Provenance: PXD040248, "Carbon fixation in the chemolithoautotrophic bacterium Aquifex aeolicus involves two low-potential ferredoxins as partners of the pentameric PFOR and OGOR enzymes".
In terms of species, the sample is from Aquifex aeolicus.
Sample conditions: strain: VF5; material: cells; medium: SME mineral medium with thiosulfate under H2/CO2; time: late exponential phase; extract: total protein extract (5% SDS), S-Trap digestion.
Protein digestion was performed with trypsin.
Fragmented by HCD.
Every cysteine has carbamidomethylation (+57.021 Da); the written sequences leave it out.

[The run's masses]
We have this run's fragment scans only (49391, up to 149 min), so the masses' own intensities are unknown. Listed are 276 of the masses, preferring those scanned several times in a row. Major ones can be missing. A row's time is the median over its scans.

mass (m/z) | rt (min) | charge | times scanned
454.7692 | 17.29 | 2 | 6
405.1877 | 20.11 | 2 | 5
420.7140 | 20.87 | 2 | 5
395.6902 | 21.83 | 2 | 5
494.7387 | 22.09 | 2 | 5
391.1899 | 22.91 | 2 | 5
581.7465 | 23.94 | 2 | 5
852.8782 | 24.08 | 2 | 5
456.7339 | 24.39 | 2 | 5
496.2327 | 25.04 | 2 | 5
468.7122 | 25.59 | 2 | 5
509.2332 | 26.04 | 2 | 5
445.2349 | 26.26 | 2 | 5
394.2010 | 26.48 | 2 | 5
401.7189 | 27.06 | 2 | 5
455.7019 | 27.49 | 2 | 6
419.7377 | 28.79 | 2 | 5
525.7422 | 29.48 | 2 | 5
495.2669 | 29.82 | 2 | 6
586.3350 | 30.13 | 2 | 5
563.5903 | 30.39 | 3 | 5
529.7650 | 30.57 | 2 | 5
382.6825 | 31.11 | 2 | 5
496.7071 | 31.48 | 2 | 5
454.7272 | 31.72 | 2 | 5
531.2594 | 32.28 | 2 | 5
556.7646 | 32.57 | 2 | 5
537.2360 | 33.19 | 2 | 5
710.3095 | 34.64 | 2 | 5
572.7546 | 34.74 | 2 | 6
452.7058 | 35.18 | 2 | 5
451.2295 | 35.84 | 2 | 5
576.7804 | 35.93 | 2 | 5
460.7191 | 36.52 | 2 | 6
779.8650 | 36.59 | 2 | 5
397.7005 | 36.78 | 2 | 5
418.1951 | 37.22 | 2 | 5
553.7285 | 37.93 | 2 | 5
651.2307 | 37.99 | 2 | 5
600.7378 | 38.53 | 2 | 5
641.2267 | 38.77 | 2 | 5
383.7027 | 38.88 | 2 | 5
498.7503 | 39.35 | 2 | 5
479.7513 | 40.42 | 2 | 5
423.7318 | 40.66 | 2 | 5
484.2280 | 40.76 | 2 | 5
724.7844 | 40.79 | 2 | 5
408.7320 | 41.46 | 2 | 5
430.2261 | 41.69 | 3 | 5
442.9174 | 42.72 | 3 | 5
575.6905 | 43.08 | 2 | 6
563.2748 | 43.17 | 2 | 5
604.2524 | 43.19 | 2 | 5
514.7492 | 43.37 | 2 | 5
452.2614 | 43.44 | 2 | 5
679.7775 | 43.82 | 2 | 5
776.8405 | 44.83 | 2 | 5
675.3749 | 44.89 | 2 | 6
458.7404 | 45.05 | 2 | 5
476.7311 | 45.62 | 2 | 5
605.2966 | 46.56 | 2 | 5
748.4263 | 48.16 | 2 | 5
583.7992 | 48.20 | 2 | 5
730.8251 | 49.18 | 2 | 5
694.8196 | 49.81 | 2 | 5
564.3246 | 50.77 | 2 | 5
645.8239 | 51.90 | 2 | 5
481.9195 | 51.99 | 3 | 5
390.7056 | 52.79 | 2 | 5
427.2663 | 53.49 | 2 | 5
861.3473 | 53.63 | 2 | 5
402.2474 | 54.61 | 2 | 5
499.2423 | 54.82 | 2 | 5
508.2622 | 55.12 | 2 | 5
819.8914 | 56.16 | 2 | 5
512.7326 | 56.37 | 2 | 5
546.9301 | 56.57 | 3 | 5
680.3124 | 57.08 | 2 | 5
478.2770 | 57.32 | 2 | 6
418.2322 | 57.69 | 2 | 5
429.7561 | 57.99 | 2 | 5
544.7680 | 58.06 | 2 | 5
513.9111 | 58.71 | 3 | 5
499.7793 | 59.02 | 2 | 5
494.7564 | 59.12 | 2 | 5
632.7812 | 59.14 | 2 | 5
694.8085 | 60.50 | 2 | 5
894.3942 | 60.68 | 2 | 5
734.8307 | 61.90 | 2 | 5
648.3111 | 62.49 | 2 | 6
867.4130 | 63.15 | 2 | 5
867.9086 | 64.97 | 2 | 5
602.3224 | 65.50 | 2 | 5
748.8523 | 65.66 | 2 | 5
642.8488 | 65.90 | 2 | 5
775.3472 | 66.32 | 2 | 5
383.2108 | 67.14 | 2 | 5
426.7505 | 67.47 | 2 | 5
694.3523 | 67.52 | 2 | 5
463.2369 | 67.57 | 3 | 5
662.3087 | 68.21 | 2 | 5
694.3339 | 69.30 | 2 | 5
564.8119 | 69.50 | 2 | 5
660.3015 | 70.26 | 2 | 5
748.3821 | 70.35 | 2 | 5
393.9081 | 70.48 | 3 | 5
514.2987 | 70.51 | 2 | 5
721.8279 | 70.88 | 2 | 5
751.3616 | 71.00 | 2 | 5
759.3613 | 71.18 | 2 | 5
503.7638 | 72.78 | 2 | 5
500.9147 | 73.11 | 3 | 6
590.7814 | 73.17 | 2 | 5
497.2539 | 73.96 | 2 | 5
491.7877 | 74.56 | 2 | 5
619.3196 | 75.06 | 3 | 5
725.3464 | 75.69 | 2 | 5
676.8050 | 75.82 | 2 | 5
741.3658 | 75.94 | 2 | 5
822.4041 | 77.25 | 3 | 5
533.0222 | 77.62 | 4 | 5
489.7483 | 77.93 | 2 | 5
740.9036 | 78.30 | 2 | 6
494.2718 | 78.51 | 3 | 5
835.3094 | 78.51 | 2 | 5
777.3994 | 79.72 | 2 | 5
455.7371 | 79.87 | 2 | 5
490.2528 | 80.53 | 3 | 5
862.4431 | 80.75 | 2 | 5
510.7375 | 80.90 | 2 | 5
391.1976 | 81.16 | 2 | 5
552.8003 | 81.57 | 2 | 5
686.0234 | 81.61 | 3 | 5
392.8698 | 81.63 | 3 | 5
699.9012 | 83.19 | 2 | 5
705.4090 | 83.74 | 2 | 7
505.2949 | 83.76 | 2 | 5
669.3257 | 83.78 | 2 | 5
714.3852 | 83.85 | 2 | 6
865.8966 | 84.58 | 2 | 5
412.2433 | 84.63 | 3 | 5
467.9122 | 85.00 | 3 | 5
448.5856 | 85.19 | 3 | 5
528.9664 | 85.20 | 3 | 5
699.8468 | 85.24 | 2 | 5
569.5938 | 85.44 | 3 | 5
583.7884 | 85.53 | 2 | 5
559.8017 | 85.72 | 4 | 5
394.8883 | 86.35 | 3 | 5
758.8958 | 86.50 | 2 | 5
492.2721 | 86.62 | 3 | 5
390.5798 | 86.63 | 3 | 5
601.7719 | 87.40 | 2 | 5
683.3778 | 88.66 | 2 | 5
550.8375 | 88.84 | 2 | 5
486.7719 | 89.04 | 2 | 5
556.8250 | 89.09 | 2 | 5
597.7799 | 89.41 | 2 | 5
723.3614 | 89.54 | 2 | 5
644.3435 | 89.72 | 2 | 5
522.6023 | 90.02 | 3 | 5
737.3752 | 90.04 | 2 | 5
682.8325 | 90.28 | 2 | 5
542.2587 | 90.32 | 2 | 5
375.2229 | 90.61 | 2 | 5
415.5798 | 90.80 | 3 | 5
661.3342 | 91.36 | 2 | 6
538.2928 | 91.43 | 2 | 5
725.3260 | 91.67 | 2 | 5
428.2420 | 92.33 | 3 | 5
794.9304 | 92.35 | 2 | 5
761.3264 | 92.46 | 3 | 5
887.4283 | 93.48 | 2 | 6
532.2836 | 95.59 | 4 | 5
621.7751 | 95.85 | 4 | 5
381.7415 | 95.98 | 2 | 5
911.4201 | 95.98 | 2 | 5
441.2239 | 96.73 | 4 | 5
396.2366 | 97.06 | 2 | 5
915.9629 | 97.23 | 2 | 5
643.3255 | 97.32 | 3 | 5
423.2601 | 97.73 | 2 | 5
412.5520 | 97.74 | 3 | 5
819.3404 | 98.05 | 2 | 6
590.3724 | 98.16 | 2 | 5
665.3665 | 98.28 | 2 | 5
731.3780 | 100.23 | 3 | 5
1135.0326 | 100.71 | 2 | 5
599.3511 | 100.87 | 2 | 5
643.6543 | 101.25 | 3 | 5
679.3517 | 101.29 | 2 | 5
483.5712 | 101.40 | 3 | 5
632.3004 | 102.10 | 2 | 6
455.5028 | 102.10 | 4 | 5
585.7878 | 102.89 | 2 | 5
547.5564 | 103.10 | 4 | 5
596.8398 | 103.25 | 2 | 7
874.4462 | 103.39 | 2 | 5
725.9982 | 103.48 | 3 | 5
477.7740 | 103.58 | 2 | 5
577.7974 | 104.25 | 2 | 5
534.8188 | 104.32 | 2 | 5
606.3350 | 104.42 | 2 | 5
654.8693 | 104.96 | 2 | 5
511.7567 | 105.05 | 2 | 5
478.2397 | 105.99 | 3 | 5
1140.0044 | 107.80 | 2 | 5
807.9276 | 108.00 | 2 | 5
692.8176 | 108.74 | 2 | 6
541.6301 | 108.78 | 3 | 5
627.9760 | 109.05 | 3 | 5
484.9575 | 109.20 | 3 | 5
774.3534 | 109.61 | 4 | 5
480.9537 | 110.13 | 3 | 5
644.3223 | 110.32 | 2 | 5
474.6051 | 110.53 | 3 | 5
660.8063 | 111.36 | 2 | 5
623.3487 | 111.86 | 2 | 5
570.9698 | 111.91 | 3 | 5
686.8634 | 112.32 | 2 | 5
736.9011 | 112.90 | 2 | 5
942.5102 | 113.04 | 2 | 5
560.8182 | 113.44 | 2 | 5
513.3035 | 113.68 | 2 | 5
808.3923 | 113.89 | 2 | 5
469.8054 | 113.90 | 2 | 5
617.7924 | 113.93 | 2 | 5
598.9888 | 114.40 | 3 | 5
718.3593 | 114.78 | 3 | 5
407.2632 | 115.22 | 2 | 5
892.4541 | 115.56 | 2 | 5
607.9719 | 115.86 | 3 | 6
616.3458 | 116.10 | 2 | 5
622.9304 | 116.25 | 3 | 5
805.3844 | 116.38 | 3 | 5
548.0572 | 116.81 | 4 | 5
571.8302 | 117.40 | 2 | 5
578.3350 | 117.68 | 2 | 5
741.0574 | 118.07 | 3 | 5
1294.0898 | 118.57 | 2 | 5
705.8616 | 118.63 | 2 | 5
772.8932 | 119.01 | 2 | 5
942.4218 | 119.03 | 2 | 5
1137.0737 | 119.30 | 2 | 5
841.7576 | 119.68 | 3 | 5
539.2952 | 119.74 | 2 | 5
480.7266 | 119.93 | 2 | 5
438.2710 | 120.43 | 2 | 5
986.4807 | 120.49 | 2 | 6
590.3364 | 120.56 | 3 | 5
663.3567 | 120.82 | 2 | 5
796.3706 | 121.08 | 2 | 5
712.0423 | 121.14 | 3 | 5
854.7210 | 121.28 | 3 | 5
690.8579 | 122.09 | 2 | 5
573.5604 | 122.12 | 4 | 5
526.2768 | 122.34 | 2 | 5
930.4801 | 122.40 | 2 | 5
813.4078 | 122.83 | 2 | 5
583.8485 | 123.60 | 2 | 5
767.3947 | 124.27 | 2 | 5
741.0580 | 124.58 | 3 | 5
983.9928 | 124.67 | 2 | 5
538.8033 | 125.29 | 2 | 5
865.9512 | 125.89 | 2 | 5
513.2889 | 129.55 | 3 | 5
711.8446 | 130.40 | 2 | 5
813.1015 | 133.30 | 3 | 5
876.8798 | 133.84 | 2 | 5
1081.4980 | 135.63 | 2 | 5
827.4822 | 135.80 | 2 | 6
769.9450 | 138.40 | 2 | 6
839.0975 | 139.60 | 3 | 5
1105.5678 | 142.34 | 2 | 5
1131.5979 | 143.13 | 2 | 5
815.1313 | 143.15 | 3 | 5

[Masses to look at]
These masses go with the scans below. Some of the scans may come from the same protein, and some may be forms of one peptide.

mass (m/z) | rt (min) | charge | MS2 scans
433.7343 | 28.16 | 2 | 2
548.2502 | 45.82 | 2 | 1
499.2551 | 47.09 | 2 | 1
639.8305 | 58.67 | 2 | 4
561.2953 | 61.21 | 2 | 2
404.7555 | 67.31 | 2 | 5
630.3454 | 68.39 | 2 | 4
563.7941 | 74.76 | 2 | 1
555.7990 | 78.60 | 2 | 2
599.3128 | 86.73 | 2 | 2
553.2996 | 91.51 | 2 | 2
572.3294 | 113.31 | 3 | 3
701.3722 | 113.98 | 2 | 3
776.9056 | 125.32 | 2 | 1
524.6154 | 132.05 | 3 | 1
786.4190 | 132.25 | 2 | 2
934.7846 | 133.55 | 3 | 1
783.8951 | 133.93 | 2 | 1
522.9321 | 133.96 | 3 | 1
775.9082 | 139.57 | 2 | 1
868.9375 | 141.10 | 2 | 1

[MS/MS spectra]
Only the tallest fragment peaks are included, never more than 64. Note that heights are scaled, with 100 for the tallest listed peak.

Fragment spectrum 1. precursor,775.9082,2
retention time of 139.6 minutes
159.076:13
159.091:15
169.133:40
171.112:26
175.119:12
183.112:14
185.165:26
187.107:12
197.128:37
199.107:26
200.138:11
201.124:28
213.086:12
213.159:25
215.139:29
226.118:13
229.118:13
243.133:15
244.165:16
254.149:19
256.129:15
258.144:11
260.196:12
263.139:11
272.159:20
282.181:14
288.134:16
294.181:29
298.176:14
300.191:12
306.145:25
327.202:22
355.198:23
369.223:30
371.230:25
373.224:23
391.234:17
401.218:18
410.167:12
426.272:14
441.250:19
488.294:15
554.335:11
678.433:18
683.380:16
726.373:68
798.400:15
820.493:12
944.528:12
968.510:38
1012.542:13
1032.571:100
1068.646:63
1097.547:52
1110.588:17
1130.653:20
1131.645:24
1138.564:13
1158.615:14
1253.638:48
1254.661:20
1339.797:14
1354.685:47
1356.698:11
Assignments: 294.181 (y2 +FK), 441.250 (y3 +F), 554.335 (y4 +L), 683.380 (y5 +E), 798.400 (y6 +D), 968.510 (y8 +GL), 1097.547 (y9 +E), 1253.638 (y11 +GV), 1354.685 (y12 +T), 726.373 (y13^2 +P), 197.128 (b2 +VP), 298.176 (b3 +T), 355.198 (b4 +G), 169.133 (a2), 327.202 (a4), 256.129 (internal-PTG), 258.144 (internal-TGV)
Putative peptide: VPTGVEGLDELFFK, probability 99%
Source protein: KaiC domain-containing protein (aq_204, O66582)

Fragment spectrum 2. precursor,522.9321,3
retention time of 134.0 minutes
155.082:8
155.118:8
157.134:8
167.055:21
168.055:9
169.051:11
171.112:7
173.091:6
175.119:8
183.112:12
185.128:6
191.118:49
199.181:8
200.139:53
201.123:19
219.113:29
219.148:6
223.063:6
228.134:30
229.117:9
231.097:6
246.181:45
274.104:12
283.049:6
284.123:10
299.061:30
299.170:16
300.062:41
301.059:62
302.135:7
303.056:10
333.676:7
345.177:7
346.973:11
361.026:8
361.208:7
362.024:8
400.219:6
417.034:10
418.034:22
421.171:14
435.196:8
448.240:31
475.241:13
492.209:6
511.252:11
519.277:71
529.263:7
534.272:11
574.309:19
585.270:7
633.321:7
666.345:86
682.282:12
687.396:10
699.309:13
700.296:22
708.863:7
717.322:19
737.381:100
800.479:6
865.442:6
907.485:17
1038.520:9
Assignments: 246.181 (y2 +VK), 361.208 (y3 +D), 448.240 (y4 +S), 519.277 (y5 +A), 666.345 (y6 +F), 333.676 (y6^2), 737.381 (y7 +A), 907.485 (y9 +GI), 1038.520 (y10 +M), 228.134 (b2 +NL), 299.170 (b3 +A), 400.219 (b4 +T), 529.263 (b5 +E), 717.322 (b7 +MG), 511.252 (b5-H2O), 699.309 (b7-H2O), 700.296 (b7-NH3), 200.139 (a2), 155.082 (internal-AT-H2O), 157.134 (internal-LA-CO), 171.112 (internal-GI), 173.091 (internal-AT), 185.128 (internal-LA), 191.118 (internal-AF-CO), 219.113 (internal-AF), 231.097 (internal-TE), 274.104 (internal-ASD), 284.123 (internal-ATE-H2O), 302.135 (internal-ATE), 421.171 (internal-FASD)
Putative peptide: NLATEMGIAFASDVK, probability 99%
Source protein: Pyrroline-5-carboxylate reductase (proC, O66553)
Probable co-eluting peptide: LIEQGVELIVWNR, charge 3, m/z 523.63; its peaks: 175.119 (y1), 475.241 (y3), 574.309 (y4), 687.396 (y5), 800.479 (y6)

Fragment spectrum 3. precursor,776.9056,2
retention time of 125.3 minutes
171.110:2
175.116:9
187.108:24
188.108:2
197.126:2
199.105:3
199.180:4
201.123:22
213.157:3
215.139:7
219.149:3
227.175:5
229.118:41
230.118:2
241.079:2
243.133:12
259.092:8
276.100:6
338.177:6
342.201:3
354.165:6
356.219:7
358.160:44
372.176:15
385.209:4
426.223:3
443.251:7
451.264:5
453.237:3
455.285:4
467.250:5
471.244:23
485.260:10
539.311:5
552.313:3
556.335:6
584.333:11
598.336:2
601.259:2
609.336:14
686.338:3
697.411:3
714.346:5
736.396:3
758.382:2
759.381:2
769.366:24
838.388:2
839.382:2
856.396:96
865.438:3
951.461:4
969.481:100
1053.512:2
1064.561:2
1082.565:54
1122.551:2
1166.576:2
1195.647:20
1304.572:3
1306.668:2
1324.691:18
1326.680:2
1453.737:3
Assignments: 175.116 (y1 +R), 451.264 (y3 +LY), 552.313 (y4 +T), 609.336 (y5 +G), 769.366 (y6 +C), 856.396 (y7 +S), 969.481 (y8 +L), 1082.565 (y9 +L), 1195.647 (y10 +L), 1324.691 (y11 +E), 1453.737 (y12 +E), 229.118 (b2 +VE), 358.160 (b3 +E), 471.244 (b4 +L), 584.333 (b5 +L), 697.411 (b6 +L), 838.388 (y7-H2O), 951.461 (y8-H2O), 1064.561 (y9-H2O), 453.237 (b4-H2O), 201.123 (a2), 443.251 (a4), 556.335 (a5), 199.180 (internal-LL-CO), 215.139 (internal-TL), 227.175 (internal-LL), 243.133 (internal-EL), 259.092 (internal-EE), 354.165 (internal-EEL-H2O), 356.219 (internal-ELL), 372.176 (internal-EEL), 485.260 (internal-EELL)
Putative peptide: VEELLLSCGTLYR, probability 99%
Source protein: Pyrroline-5-carboxylate reductase (proC, O66553)

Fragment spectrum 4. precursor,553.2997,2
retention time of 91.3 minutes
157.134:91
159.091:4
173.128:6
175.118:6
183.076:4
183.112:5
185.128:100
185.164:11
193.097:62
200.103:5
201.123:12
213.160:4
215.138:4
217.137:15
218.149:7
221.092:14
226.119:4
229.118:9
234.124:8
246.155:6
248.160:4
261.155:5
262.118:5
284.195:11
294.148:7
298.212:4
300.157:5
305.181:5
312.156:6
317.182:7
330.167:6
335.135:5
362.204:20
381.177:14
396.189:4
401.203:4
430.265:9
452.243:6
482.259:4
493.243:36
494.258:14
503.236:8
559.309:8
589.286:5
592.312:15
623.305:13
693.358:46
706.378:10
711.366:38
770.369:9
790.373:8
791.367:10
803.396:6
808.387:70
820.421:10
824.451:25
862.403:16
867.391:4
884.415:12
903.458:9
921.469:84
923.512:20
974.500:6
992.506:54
Assignments: 218.149 (y2 +AK), 305.181 (y3 +S), 362.204 (y4 +G), 493.243 (y5 +M), 592.312 (y6 +V), 693.358 (y7 +T), 808.387 (y8 +D), 921.469 (y9 +L), 992.506 (y10 +A), 185.128 (b2 +IA), 298.212 (b3 +L), 201.123 (y2-NH3), 790.373 (y8-H2O), 903.458 (y9-H2O), 974.500 (y10-H2O), 157.134 (a2), 229.118 (internal-LD), 300.157 (internal-ALD), 312.156 (internal-LDT-H2O), 330.167 (internal-LDT), 401.203 (internal-ALDT)
Putative peptide: IALDTVMGSAK, probability 99%
Source protein: Pyrroline-5-carboxylate reductase (proC, O66553)
Probable co-eluting peptide: GYNFELSM(ox)K, charge 2, m/z 552.75; its peaks: 221.092 (b2), 294.148 (y2), 335.135 (b3), 381.177 (y3), 623.305 (y5), 770.369 (y6), 884.415 (y7)

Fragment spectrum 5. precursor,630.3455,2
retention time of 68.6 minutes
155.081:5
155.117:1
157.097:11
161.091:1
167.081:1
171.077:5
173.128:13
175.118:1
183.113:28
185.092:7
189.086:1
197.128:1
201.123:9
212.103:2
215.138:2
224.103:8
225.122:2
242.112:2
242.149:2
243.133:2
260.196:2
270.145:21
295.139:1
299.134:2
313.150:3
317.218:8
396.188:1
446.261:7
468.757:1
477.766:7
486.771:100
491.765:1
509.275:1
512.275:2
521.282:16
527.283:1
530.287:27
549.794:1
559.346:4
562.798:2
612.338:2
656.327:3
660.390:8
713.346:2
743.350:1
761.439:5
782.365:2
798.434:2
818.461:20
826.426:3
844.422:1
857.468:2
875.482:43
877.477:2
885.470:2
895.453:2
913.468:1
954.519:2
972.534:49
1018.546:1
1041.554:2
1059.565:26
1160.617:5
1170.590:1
Assignments: 260.196 (y2 +IK), 317.218 (y3 +G), 446.261 (y4 +E), 559.346 (y5 +I), 660.390 (y6 +T), 761.439 (y7 +T), 818.461 (y8 +G), 875.482 (y9 +G), 972.534 (y10 +P), 486.771 (y10^2), 1059.565 (y11 +S), 530.287 (y11^2), 1160.617 (y12 +T), 201.123 (b2 +VT), 857.468 (y9-H2O), 954.519 (y10-H2O), 477.766 (y10-H2O^2), 1041.554 (y11-H2O), 521.282 (y11-H2O^2), 183.113 (b2-H2O), 270.145 (b3-H2O), 173.128 (a2), 155.081 (internal-PG), 157.097 (internal-SP-CO), 161.091 (internal-TS-CO), 167.081 (internal-SP-H2O), 171.077 (internal-TS-H2O), 185.092 (internal-SP), 189.086 (internal-TS), 197.128 (internal-TI-H2O), 212.103 (internal-PGG), 215.138 (internal-TI), 224.103 (internal-SPG-H2O), 225.122 (internal-IE-H2O), 242.112 (internal-SPG), 243.133 (internal-IE), 299.134 (internal-SPGG), 313.150 (internal-PGGT), 527.283 (internal-PGGTTI)
Putative peptide: VTSPGGTTIEGIK, probability 99%
Source protein: Pyrroline-5-carboxylate reductase (proC, O66553)

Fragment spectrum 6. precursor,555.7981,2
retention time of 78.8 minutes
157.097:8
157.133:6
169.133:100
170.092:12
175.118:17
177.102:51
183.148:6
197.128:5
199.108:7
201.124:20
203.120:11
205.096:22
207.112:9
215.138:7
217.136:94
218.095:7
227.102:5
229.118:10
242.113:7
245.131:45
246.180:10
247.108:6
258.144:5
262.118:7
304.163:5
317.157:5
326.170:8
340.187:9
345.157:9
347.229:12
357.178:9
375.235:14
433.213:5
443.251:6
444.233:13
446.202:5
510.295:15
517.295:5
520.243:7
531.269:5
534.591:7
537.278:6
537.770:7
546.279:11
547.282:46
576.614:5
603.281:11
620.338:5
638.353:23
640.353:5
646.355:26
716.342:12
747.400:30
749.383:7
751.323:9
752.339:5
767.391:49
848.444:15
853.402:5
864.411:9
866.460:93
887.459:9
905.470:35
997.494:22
Assignments: 246.180 (y2 +VK), 347.229 (y3 +T), 510.295 (y4 +Y), 638.353 (y5 +Q), 767.391 (y6 +E), 866.460 (y7 +V), 997.494 (y8 +M), 245.131 (b2 +LM), 620.338 (y5-H2O), 749.383 (y6-H2O), 848.444 (y7-H2O), 217.136 (a2), 547.282 (parent-NH3^2), 201.124 (internal-TV), 229.118 (internal-VE), 357.178 (internal-VEQ)
Putative peptide: LMVEQYTVK, probability 99%
Source protein: KaiC domain-containing protein (aq_204, O66582)

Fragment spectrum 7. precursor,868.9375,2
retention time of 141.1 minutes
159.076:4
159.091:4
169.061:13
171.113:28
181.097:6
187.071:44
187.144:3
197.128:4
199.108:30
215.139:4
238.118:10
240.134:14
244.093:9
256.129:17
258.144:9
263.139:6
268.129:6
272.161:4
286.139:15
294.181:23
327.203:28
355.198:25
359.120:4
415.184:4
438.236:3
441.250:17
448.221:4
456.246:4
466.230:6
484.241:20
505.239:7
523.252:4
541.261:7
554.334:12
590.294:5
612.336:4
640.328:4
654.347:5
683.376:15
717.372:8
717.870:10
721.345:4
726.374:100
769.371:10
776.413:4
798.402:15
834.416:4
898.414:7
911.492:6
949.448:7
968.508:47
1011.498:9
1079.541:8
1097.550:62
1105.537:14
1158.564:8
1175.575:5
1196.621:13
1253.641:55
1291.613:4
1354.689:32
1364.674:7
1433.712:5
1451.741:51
Compared with scan 1, this peptide measures about 186.06 Da heavier. The peaks in common include that scan's y4, y5, y6, y8, y9, y11, y12 and y13^2. Shifted by that mass: that scan's b3 to 484.241 (b5 here), b4 to 541.261 (b6 here).
Assignments: 294.181 (y2 +FK), 441.250 (y3 +F), 554.334 (y4 +L), 683.376 (y5 +E), 798.402 (y6 +D), 911.492 (y7 +L), 968.508 (y8 +G), 1097.550 (y9 +E), 1196.621 (y10 +V), 1253.641 (y11 +G), 1354.689 (y12 +T), 1451.741 (y13 +P), 726.374 (y13^2), 187.071 (b2 +EG), 286.139 (b3 +V), 484.241 (b5 +PT), 541.261 (b6 +G), 640.328 (b7 +V), 769.371 (b8 +E), 1079.541 (y9-H2O), 590.294 (y10-NH3^2), 717.372 (y13-H2O^2), 169.061 (b2-H2O), 268.129 (b3-H2O), 466.230 (b5-H2O), 523.252 (b6-H2O), 159.076 (a2), 258.144 (a3), 456.246 (a5), 612.336 (a7), 171.113 (internal-GL), 181.097 (internal-PT-H2O), 197.128 (internal-VP), 199.108 (internal-PT), 238.118 (internal-PTG-H2O), 256.129 (internal-PTG), 355.198 (internal-GVPT), 415.184 (internal-EGLD), 717.870 (y13-H2O^2 iso1)
Putative peptide: EGVPTGVEGLDELFFK, probability 99%
Source protein: KaiC domain-containing protein (aq_204, O66582)

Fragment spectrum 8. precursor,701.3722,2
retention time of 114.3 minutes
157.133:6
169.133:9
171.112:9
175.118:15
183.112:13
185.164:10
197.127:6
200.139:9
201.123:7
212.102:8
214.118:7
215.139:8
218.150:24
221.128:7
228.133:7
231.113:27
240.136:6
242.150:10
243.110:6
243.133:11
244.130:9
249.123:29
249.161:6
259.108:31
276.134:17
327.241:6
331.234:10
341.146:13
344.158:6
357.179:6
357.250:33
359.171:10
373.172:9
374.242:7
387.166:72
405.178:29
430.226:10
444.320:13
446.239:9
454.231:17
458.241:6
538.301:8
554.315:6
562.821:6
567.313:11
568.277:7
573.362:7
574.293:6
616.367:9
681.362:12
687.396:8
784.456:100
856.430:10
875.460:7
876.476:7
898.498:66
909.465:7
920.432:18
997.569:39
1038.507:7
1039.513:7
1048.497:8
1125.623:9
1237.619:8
Assignments: 218.150 (y2 +AK), 331.234 (y3 +I), 444.320 (y4 +L), 573.362 (y5 +E), 687.396 (y6 +N), 784.456 (y7 +P), 898.498 (y8 +N), 997.569 (y9 +V), 1125.623 (y10 +Q), 405.178 (b3 +EFQ), 200.139 (y2-H2O), 201.123 (y2-NH3), 554.315 (y10-H2O^2), 259.108 (b2-H2O), 387.166 (b3-H2O), 1237.619 (b11-H2O), 249.123 (a2), 212.102 (internal-NP), 214.118 (internal-VN), 215.139 (internal-EL-CO), 228.133 (internal-QV), 243.133 (internal-EL), 276.134 (internal-FQ), 341.146 (internal-PNE), 357.179 (internal-NEL), 454.231 (internal-PNEL), 567.313 (internal-PNELI)
Putative peptide: EFQVNPNELIAK, probability 99%
Source protein: Pyrroline-5-carboxylate reductase (proC, O66553)

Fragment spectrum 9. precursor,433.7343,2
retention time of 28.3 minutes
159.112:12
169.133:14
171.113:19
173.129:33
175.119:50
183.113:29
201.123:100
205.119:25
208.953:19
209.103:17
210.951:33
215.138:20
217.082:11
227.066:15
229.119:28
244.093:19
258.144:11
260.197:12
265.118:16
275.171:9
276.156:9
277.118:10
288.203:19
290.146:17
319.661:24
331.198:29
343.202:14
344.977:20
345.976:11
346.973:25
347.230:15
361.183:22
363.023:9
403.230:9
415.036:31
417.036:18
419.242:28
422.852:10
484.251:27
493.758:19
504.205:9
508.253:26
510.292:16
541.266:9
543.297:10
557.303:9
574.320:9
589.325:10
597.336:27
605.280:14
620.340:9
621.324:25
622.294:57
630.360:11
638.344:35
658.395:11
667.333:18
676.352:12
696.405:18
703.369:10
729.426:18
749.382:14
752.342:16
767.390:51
Compared with scan 6, the neutral mass is about 244.13 Da lighter. Shared peaks include scan 6's y3, y4, y5 and y6.
Assignments: 347.230 (y3 +TVK), 510.292 (y4 +Y), 638.344 (y5 +Q), 767.390 (y6 +E), 229.119 (b2 +VE), 620.340 (y5-H2O), 621.324 (y5-NH3), 749.382 (y6-H2O), 201.123 (a2)
Putative peptide: VEQYTVK, probability 95%
Source protein: KaiC domain-containing protein (aq_204, O66582)

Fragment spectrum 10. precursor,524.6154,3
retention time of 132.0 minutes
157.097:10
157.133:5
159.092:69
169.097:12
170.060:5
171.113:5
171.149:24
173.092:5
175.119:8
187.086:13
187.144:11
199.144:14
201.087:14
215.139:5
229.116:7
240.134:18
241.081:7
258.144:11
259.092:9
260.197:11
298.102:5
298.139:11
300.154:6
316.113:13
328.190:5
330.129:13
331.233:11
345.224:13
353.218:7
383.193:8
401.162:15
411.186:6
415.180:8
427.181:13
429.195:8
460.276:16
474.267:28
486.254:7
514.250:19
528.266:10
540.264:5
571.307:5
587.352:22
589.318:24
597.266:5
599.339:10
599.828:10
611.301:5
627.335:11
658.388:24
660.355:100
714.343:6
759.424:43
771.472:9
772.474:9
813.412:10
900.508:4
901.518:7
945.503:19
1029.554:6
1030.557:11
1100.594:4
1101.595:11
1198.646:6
Assignments: 260.197 (y2 +LK), 331.233 (y3 +A), 460.276 (y4 +E), 589.318 (y5 +E), 660.355 (y6 +A), 759.424 (y7 +V), 945.503 (y8 +W), 199.144 (b2 +VV), 328.190 (b3 +E), 514.250 (b5 +EG), 627.335 (b6 +I), 813.412 (b7 +W), 571.307 (y5-H2O), 171.149 (a2), 486.254 (a5), 599.339 (a6), 171.113 (internal-GI), 173.092 (internal-AE-CO), 201.087 (internal-AE), 229.116 (internal-VE), 241.081 (internal-EE-H2O), 259.092 (internal-EE), 298.102 (internal-EEG-H2O), 300.154 (internal-EGI), 316.113 (internal-EEG), 330.129 (internal-AEE), 415.180 (internal-VEEG), 429.195 (internal-EEGI), 159.092 (Imm-W)
Putative peptide: VVEEGIWVAEEALK, probability 99%
Source protein: KaiC domain-containing protein (aq_204, O66582)
Probable co-eluting peptide: GVTIPAEELAIEVAR, charge 3, m/z 523.29; its peaks: 157.097 (b2), 175.119 (y1), 258.144 (b3), 345.224 (y3), 474.267 (y4), 587.352 (y5), 658.388 (y6), 771.472 (y7), 900.508 (y8), 1029.554 (y9), 1100.594 (y10)

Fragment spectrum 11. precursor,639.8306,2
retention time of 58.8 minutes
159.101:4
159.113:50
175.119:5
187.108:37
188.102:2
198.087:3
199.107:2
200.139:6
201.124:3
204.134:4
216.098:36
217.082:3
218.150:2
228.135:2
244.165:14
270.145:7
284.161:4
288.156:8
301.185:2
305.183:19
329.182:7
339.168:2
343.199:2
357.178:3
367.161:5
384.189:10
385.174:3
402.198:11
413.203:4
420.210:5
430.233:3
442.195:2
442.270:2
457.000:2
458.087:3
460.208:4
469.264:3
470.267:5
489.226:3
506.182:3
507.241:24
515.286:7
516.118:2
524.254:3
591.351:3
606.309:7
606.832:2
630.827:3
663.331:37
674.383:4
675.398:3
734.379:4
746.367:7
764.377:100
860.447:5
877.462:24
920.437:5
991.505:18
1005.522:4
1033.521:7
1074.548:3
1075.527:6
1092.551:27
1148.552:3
Assignments: 204.134 (y2 +GK), 305.183 (y3 +T), 420.210 (y4 +D), 507.241 (y5 +S), 606.309 (y6 +V), 663.331 (y7 +G), 764.377 (y8 +T), 877.462 (y9 +I), 991.505 (y10 +N), 1092.551 (y11 +T), 187.108 (b2 +SV), 288.156 (b3 +T), 402.198 (b4 +N), 515.286 (b5 +I), 1075.527 (b11), 489.226 (y5-H2O), 746.367 (y8-H2O), 430.233 (y9-H2O^2), 1074.548 (y11-H2O), 270.145 (b3-H2O), 384.189 (b4-H2O), 385.174 (b4-NH3), 159.113 (a2), 630.827 (parent-H2O^2), 188.102 (internal-TN-CO), 198.087 (internal-TN-H2O), 200.139 (internal-NI-CO), 201.124 (internal-VT), 216.098 (internal-TN), 217.082 (internal-DT), 228.135 (internal-NI), 329.182 (internal-TNI)
Putative peptide: SVTNITGVSDTGK, probability 99%
Source protein: KaiC domain-containing protein (aq_204, O66582)

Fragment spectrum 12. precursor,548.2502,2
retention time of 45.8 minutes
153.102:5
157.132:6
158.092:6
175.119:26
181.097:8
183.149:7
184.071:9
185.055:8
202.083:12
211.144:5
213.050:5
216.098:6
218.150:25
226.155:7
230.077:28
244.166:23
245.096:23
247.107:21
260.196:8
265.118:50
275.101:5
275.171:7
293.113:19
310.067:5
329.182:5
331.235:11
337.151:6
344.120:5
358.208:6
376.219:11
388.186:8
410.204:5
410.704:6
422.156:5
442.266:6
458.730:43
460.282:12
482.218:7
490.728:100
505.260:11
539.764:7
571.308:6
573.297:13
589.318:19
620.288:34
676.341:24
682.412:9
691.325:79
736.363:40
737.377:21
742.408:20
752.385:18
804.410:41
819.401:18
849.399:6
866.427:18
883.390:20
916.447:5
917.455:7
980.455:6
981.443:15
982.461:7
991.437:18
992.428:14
Assignments: 175.119 (y1 +R), 691.325 (y5), 158.092 (y1-NH3), 337.151 (y5-H2O^2)
Putative peptide: GTVM(ox)ECINR, probability 90%
Source protein: Pyrroline-5-carboxylate reductase (proC, O66553)
Probable co-eluting peptide: IPM(ox)YSQNPK, charge 2, m/z 547.27; its peaks: 211.144 (b2), 244.166 (y2), 358.208 (y3), 573.297 (y5), 736.363 (y6), 980.455 (y8)

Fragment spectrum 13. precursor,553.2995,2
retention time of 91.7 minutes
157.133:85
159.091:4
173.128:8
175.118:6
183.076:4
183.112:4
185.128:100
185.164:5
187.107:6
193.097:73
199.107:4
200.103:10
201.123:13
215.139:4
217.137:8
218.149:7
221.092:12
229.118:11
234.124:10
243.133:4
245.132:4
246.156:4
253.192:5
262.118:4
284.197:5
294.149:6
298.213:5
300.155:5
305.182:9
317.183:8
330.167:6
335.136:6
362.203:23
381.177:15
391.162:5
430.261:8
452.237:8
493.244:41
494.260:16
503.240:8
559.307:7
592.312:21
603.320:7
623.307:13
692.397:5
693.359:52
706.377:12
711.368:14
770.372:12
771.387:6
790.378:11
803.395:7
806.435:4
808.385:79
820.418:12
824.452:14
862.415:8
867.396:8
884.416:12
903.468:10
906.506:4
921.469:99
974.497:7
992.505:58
The same precursor as scan 4 and at about the same time. Recurring here: that scan's y3, y4, y5, y6, y7, y8, y9 and y10.
Assignments: 218.149 (y2 +AK), 305.182 (y3 +S), 362.203 (y4 +G), 493.244 (y5 +M), 592.312 (y6 +V), 693.359 (y7 +T), 808.385 (y8 +D), 921.469 (y9 +L), 992.505 (y10 +A), 185.128 (b2 +IA), 298.213 (b3 +L), 201.123 (y2-NH3), 790.378 (y8-H2O), 452.237 (y9-H2O^2), 974.497 (y10-H2O), 157.133 (a2), 229.118 (internal-LD), 300.155 (internal-ALD), 330.167 (internal-LDT)
Putative peptide: IALDTVMGSAK, probability 99%
Source protein: Pyrroline-5-carboxylate reductase (proC, O66553)
Probable co-eluting peptide: GYNFELSM(ox)K, charge 2, m/z 552.75; its peaks: 221.092 (b2), 294.149 (y2), 335.136 (b3), 381.177 (y3), 623.307 (y5), 770.372 (y6), 884.416 (y7)

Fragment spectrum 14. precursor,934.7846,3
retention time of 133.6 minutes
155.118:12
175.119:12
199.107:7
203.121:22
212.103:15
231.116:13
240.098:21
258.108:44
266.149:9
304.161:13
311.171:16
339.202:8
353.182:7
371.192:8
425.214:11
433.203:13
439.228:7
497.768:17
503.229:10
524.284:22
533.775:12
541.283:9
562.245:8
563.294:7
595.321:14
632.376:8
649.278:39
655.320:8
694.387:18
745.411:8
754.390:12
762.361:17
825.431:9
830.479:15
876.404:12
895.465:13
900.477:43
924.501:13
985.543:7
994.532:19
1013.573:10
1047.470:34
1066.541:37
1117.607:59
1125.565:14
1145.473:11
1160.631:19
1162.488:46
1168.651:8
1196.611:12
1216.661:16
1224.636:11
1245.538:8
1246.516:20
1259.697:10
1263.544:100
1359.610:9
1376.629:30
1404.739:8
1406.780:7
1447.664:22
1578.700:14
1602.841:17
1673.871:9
Assignments: 175.119 (y1 +R), 304.161 (y2 +E), 433.203 (y3 +E), 562.245 (y4 +E), 649.278 (y5 +S), 762.361 (y6 +L), 876.404 (y7 +N), 1047.470 (y9 +NG), 1162.488 (y10 +D), 1263.544 (y11 +T), 1376.629 (y12 +I), 1447.664 (y13 +A), 1578.700 (y14 +M), 231.116 (b2 +VM), 541.283 (b5 +PNV), 655.320 (b6 +N), 754.390 (b7 +V), 825.431 (b8 +A), 924.501 (b9 +V), 1125.565 (b12 +GSG), 1224.636 (b13 +V), 1145.473 (y10-NH3), 1245.538 (y11-H2O), 1246.516 (y11-NH3), 1359.610 (y12-NH3), 203.121 (a2), 212.103 (internal-PN), 311.171 (internal-PNV), 425.214 (internal-PNVN), 524.284 (internal-PNVNV), 595.321 (internal-PNVNVA)
Putative peptide: VMPNVNVAVGSGVMAITDNGNLSEEER, probability 99%
Source protein: Pyrroline-5-carboxylate reductase (proC, O66553)
Probable co-eluting peptide: EQIPTPPAPVVAPTPLQPWIEQTHR, charge 3, m/z 934.84; its peaks: 258.108 (b2), 371.192 (b3), 1066.541 (y8), 1404.739 (y11), 1602.841 (y13), 1673.871 (y14)

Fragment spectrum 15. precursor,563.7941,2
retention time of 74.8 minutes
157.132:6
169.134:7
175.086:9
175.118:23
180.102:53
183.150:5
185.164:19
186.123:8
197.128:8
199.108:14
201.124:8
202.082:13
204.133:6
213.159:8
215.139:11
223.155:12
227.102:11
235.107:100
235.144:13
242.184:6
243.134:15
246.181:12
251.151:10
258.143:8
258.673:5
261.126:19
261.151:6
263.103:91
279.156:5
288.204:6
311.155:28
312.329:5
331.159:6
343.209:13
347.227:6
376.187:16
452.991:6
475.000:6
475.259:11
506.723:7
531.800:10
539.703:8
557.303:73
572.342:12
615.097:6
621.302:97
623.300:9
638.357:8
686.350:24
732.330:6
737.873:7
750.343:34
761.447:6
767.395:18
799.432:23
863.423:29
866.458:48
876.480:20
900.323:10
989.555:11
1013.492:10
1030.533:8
Against scan 6, this peptide measures about 15.99 Da heavier. Recurring here: scan 6's y2, y3, y6 and y7. Moved by the same mass: scan 6's b2 to 261.126, y8 to 1013.492.
Assignments: 246.181 (y2 +VK), 347.227 (y3 +T), 767.395 (y6 +EQY), 866.458 (y7 +V), 1013.492 (y8 +M(ox)), 261.126 (b2 +LM(ox)), 197.128 (b2-CH4SO)
Putative peptide: LM(ox)VEQYTVK, probability 90%
Source protein: KaiC domain-containing protein (aq_204, O66582)

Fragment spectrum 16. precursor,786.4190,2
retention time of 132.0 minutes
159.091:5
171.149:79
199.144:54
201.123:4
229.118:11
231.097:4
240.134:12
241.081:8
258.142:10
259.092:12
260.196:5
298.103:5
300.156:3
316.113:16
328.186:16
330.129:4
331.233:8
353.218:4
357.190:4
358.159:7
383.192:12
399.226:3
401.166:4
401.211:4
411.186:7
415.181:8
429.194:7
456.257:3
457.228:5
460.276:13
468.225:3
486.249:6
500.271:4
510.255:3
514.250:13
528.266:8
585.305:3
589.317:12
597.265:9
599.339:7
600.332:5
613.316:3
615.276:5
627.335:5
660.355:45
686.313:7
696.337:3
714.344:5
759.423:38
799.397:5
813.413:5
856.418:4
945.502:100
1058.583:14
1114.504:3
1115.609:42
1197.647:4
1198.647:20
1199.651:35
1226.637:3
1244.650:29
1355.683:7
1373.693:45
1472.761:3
Same neutral mass as scan 10, at another charge and at about the same time. Shared peaks include that scan's b7, y2, y3, y4, y5, y6, y7 and y8.
Assignments: 260.196 (y2 +LK), 331.233 (y3 +A), 460.276 (y4 +E), 589.317 (y5 +E), 660.355 (y6 +A), 759.423 (y7 +V), 945.502 (y8 +W), 1058.583 (y9 +I), 1115.609 (y10 +G), 1244.650 (y11 +E), 1373.693 (y12 +E), 1472.761 (y13 +V), 199.144 (b2 +VV), 328.186 (b3 +E), 457.228 (b4 +E), 514.250 (b5 +G), 627.335 (b6 +I), 813.413 (b7 +W), 1226.637 (y11-H2O), 1355.683 (y12-H2O), 171.149 (a2), 599.339 (a6), 201.123 (internal-VE-CO), 229.118 (internal-VE), 231.097 (internal-EE-CO), 241.081 (internal-EE-H2O), 259.092 (internal-EE), 298.103 (internal-EEG-H2O), 300.156 (internal-EGI), 316.113 (internal-EEG), 330.129 (internal-AEE), 357.190 (internal-GIW), 358.159 (internal-VEE), 401.166 (internal-AEEA), 415.181 (internal-VEEG), 429.194 (internal-EEGI), 456.257 (internal-GIWV), 159.091 (Imm-W)
Putative peptide: VVEEGIWVAEEALK, probability 99%
Source protein: KaiC domain-containing protein (aq_204, O66582)

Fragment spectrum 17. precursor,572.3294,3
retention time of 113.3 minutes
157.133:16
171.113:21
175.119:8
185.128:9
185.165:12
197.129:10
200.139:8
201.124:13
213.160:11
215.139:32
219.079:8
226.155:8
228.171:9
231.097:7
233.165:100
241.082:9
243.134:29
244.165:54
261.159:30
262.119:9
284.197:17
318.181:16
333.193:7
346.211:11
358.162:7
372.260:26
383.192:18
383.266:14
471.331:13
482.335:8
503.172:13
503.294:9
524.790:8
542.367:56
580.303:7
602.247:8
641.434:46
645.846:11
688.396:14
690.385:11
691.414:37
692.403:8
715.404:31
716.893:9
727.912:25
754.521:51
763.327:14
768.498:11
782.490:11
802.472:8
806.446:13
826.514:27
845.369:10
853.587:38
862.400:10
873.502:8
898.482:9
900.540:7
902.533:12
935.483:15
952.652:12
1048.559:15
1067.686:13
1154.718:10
Assignments: 244.165 (y2 +PK), 372.260 (y3 +K), 471.331 (y4 +V), 542.367 (y5 +A), 641.434 (y6 +V), 754.521 (y7 +L), 853.587 (y8 +V), 952.652 (y9 +V), 1067.686 (y10 +D), 1154.718 (y11 +S), 692.403 (y13^2 +DN), 727.912 (y14^2 +A), 261.159 (b2 +FL), 763.327 (b7), 862.400 (b8 +V), 226.155 (y2-H2O), 845.369 (b8-NH3), 233.165 (a2), 157.133 (internal-LA-CO), 171.113 (internal-VA), 185.128 (internal-LA), 185.165 (internal-VL-CO), 213.160 (internal-VL), 228.171 (internal-VK), 284.197 (internal-LVA), 383.266 (internal-VLVA)
Putative peptide: FLADNSDVVLVAVKPK, probability 99%
Source protein: Pyrroline-5-carboxylate reductase (proC, O66553)

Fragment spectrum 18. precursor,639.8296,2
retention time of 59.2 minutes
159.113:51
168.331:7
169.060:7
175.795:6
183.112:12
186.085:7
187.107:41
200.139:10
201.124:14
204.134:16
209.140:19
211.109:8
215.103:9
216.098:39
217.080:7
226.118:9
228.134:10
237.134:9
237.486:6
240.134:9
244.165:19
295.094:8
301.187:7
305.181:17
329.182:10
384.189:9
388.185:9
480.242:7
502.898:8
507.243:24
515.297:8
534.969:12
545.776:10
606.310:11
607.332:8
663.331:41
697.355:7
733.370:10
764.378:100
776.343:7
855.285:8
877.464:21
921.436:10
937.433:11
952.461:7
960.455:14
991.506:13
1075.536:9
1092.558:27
Same precursor as scan 11 and at about the same time. Shared peaks include that scan's y3, y5, y6, y7, y8, y9, y10 and y11.
Assignments: 204.134 (y2 +GK), 305.181 (y3 +T), 507.243 (y5 +SD), 606.310 (y6 +V), 663.331 (y7 +G), 764.378 (y8 +T), 877.464 (y9 +I), 991.506 (y10 +N), 1092.558 (y11 +T), 187.107 (b2 +SV), 1075.536 (b11), 384.189 (b4-H2O), 159.113 (a2), 183.112 (internal-VT-H2O), 200.139 (internal-NI-CO), 201.124 (internal-VT), 216.098 (internal-TN), 228.134 (internal-NI), 329.182 (internal-TNI)
Putative peptide: SVTNITGVSDTGK, probability 99%
Source protein: KaiC domain-containing protein (aq_204, O66582)

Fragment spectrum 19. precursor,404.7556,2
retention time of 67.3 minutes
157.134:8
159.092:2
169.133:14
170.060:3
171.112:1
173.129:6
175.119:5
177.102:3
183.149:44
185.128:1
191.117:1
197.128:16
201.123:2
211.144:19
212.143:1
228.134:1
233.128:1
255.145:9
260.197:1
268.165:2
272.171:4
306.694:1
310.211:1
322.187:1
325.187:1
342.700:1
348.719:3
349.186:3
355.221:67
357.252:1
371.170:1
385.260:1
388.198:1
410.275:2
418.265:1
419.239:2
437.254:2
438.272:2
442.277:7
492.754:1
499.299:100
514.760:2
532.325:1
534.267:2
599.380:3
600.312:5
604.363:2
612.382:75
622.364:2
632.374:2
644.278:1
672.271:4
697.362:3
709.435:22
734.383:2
Assignments: 175.119 (y1 +R), 272.171 (y2 +P), 442.277 (y4 +GI), 499.299 (y5 +G), 612.382 (y6 +L), 306.694 (y6^2), 709.435 (y7 +P), 355.221 (y7^2), 197.128 (b2 +VP), 310.211 (b3 +L), 255.145 (y2-NH3), 169.133 (a2), 171.112 (internal-LG), 183.149 (internal-PL-CO), 211.144 (internal-PL), 228.134 (internal-LGG), 268.165 (internal-PLG), 325.187 (internal-PLGG), 438.272 (internal-PLGGI)
Putative peptide: VPLGGIPR, probability 99%
Source protein: KaiC domain-containing protein (aq_204, O66582)

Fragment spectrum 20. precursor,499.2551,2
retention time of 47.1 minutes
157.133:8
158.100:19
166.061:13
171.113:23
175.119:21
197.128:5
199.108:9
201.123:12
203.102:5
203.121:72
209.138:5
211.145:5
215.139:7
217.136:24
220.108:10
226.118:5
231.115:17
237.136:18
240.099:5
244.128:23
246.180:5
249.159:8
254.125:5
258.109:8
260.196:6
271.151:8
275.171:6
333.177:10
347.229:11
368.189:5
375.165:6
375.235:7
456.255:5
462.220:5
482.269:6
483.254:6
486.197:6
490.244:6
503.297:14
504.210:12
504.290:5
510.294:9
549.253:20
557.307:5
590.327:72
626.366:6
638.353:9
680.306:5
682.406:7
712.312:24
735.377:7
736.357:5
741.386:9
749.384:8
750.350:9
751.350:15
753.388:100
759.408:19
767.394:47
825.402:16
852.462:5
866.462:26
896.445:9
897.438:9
Against scan 6, the neutral mass is about 113.09 Da lighter. Shared peaks include scan 6's y2, y3, y4, y5, y6 and y7.
Assignments: 246.180 (y2 +VK), 347.229 (y3 +T), 510.294 (y4 +Y), 638.353 (y5 +Q), 767.394 (y6 +E), 866.462 (y7 +V), 231.115 (b2 +MV), 749.384 (y6-H2O), 203.121 (a2), 490.244 (parent-H2O^2)
Putative peptide: MVEQYTVK, probability 99%
Source protein: KaiC domain-containing protein (aq_204, O66582)

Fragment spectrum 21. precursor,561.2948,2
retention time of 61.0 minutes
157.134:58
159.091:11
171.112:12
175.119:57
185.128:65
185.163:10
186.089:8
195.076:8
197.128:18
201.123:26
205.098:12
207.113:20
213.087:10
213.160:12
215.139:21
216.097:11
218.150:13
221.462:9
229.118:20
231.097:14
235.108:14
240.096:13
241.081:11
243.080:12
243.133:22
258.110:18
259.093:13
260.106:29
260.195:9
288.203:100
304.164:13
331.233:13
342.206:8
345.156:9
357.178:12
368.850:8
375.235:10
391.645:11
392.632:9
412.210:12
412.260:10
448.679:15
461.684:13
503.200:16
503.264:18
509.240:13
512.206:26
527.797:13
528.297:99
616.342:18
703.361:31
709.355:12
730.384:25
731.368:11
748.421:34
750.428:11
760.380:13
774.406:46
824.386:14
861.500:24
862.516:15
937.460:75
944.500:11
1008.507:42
Relative to scan 4, this peptide measures about 15.99 Da heavier. Recurring here: that scan's b2 and y2. Shifted by that mass: that scan's y5 to 509.240, y7 to 709.355, y8 to 824.386, y9 to 937.460, y10 to 1008.507.
Assignments: 218.150 (y2 +AK), 509.240 (y5 +M(ox)GS), 709.355 (y7 +TV), 824.386 (y8 +D), 937.460 (y9 +L), 1008.507 (y10 +A), 185.128 (b2 +IA), 201.123 (y2-NH3), 760.380 (y8-CH4SO), 944.500 (y10-CH4SO), 157.134 (a2), 216.097 (internal-GSA)
Putative peptide: IALDTVM(ox)GSAK, probability 99%
Source protein: Pyrroline-5-carboxylate reductase (proC, O66553)

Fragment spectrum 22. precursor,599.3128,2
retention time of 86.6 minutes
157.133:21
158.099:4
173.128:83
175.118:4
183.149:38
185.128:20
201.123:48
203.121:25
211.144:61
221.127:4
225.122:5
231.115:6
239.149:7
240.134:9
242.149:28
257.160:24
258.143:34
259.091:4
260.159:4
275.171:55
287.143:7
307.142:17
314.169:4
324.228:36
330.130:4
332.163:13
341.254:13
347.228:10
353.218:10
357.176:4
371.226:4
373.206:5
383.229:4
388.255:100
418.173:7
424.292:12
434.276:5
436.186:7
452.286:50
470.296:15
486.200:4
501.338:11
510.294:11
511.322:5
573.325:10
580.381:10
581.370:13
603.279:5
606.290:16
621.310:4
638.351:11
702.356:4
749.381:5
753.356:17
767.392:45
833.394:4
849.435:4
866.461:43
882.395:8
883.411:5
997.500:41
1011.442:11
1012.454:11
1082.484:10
Against scan 6, this peptide measures about 87.03 Da heavier. The peaks in common include scan 6's y3, y4, y5, y6, y7 and y8. Shifted by that mass: scan 6's b2 to 332.163 (b3 here).
Assignments: 347.228 (y3 +TVK), 510.294 (y4 +Y), 638.351 (y5 +Q), 767.392 (y6 +E), 866.461 (y7 +V), 997.500 (y8 +M), 201.123 (b2 +SL), 332.163 (b3 +M), 749.381 (y6-H2O), 849.435 (y7-NH3), 173.128 (a2), 357.176 (internal-VEQ)
Putative peptide: SLMVEQYTVK, probability 99%
Source protein: KaiC domain-containing protein (aq_204, O66582)
Probable co-eluting peptide: LAEEFGLECK, charge 2, m/z 598.29; its peaks: 185.128 (b2), 307.142 (y2), 314.169 (b3), 436.186 (y3), 606.290 (y5), 753.356 (y6), 1011.442 (y8), 1082.484 (y9)

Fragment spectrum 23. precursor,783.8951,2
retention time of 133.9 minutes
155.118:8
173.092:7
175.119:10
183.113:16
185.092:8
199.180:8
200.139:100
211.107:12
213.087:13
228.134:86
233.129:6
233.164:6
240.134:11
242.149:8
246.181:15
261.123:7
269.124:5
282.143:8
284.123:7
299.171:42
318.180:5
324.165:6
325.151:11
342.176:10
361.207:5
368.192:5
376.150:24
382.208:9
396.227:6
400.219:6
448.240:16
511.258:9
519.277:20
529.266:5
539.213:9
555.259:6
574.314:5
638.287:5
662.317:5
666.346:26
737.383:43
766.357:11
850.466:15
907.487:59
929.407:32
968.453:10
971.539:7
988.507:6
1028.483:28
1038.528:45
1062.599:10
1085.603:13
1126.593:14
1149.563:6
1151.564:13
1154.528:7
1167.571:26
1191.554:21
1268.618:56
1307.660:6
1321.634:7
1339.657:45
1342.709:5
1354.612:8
Same neutral mass as scan 2, in a different charge state and at about the same time. The peaks in common include scan 2's y2, y3, y4, y5, y6, y7, y9 and y10.
Assignments: 246.181 (y2 +VK), 361.207 (y3 +D), 448.240 (y4 +S), 519.277 (y5 +A), 666.346 (y6 +F), 737.383 (y7 +A), 850.466 (y8 +I), 907.487 (y9 +G), 1038.528 (y10 +M), 1167.571 (y11 +E), 1268.618 (y12 +T), 1339.657 (y13 +A), 228.134 (b2 +NL), 299.171 (b3 +A), 400.219 (b4 +T), 529.266 (b5 +E), 1149.563 (y11-H2O), 211.107 (b2-NH3), 282.143 (b3-NH3), 382.208 (b4-H2O), 200.139 (a2), 173.092 (internal-AT), 242.149 (internal-GIA)
Putative peptide: NLATEMGIAFASDVK, probability 99%
Source protein: Pyrroline-5-carboxylate reductase (proC, O66553)

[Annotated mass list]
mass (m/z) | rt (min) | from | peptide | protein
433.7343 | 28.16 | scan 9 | VEQYTVK | KaiC domain-containing protein (O66582)
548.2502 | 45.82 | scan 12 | GTVM(ox)ECINR | proC
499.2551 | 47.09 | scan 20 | MVEQYTVK | KaiC domain-containing protein (O66582)
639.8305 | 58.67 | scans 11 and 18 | SVTNITGVSDTGK | KaiC domain-containing protein (O66582)
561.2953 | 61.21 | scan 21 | IALDTVM(ox)GSAK | proC
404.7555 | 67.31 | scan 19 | VPLGGIPR | KaiC domain-containing protein (O66582)
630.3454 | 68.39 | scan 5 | VTSPGGTTIEGIK | proC
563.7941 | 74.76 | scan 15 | LM(ox)VEQYTVK | KaiC domain-containing protein (O66582)
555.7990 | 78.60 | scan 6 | LMVEQYTVK | KaiC domain-containing protein (O66582)
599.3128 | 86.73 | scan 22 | SLMVEQYTVK | KaiC domain-containing protein (O66582)
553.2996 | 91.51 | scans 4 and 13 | IALDTVMGSAK | proC
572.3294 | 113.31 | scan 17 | FLADNSDVVLVAVKPK | proC
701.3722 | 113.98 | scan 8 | EFQVNPNELIAK | proC
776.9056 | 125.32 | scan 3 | VEELLLSCGTLYR | proC
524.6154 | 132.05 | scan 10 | VVEEGIWVAEEALK | KaiC domain-containing protein (O66582)
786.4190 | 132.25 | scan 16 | VVEEGIWVAEEALK | KaiC domain-containing protein (O66582)
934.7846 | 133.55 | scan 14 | VMPNVNVAVGSGVMAITDNGNLSEEER | proC
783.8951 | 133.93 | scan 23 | NLATEMGIAFASDVK | proC
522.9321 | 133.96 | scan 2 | NLATEMGIAFASDVK | proC
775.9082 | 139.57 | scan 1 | VPTGVEGLDELFFK | KaiC domain-containing protein (O66582)
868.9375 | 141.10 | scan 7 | EGVPTGVEGLDELFFK | KaiC domain-containing protein (O66582)

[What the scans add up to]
- Scans 1, 6, 7, 9, 10, 11, 15, 16, 18, 19, 20 and 22: 9 peptides of KaiC domain-containing protein (aq_204, O66582). These scans cover residues 17-30, 36-51, 62-69 and 71-93 of its 293 residues.
- Scans 2, 3, 4, 5, 8, 12, 13, 14, 17, 21 and 23: 8 peptides of Pyrroline-5-carboxylate reductase (proC, O66553). These scans cover residues 46-76, 117-143, 146-158, 202-212, 216-240 and 249-257 of its 265 residues.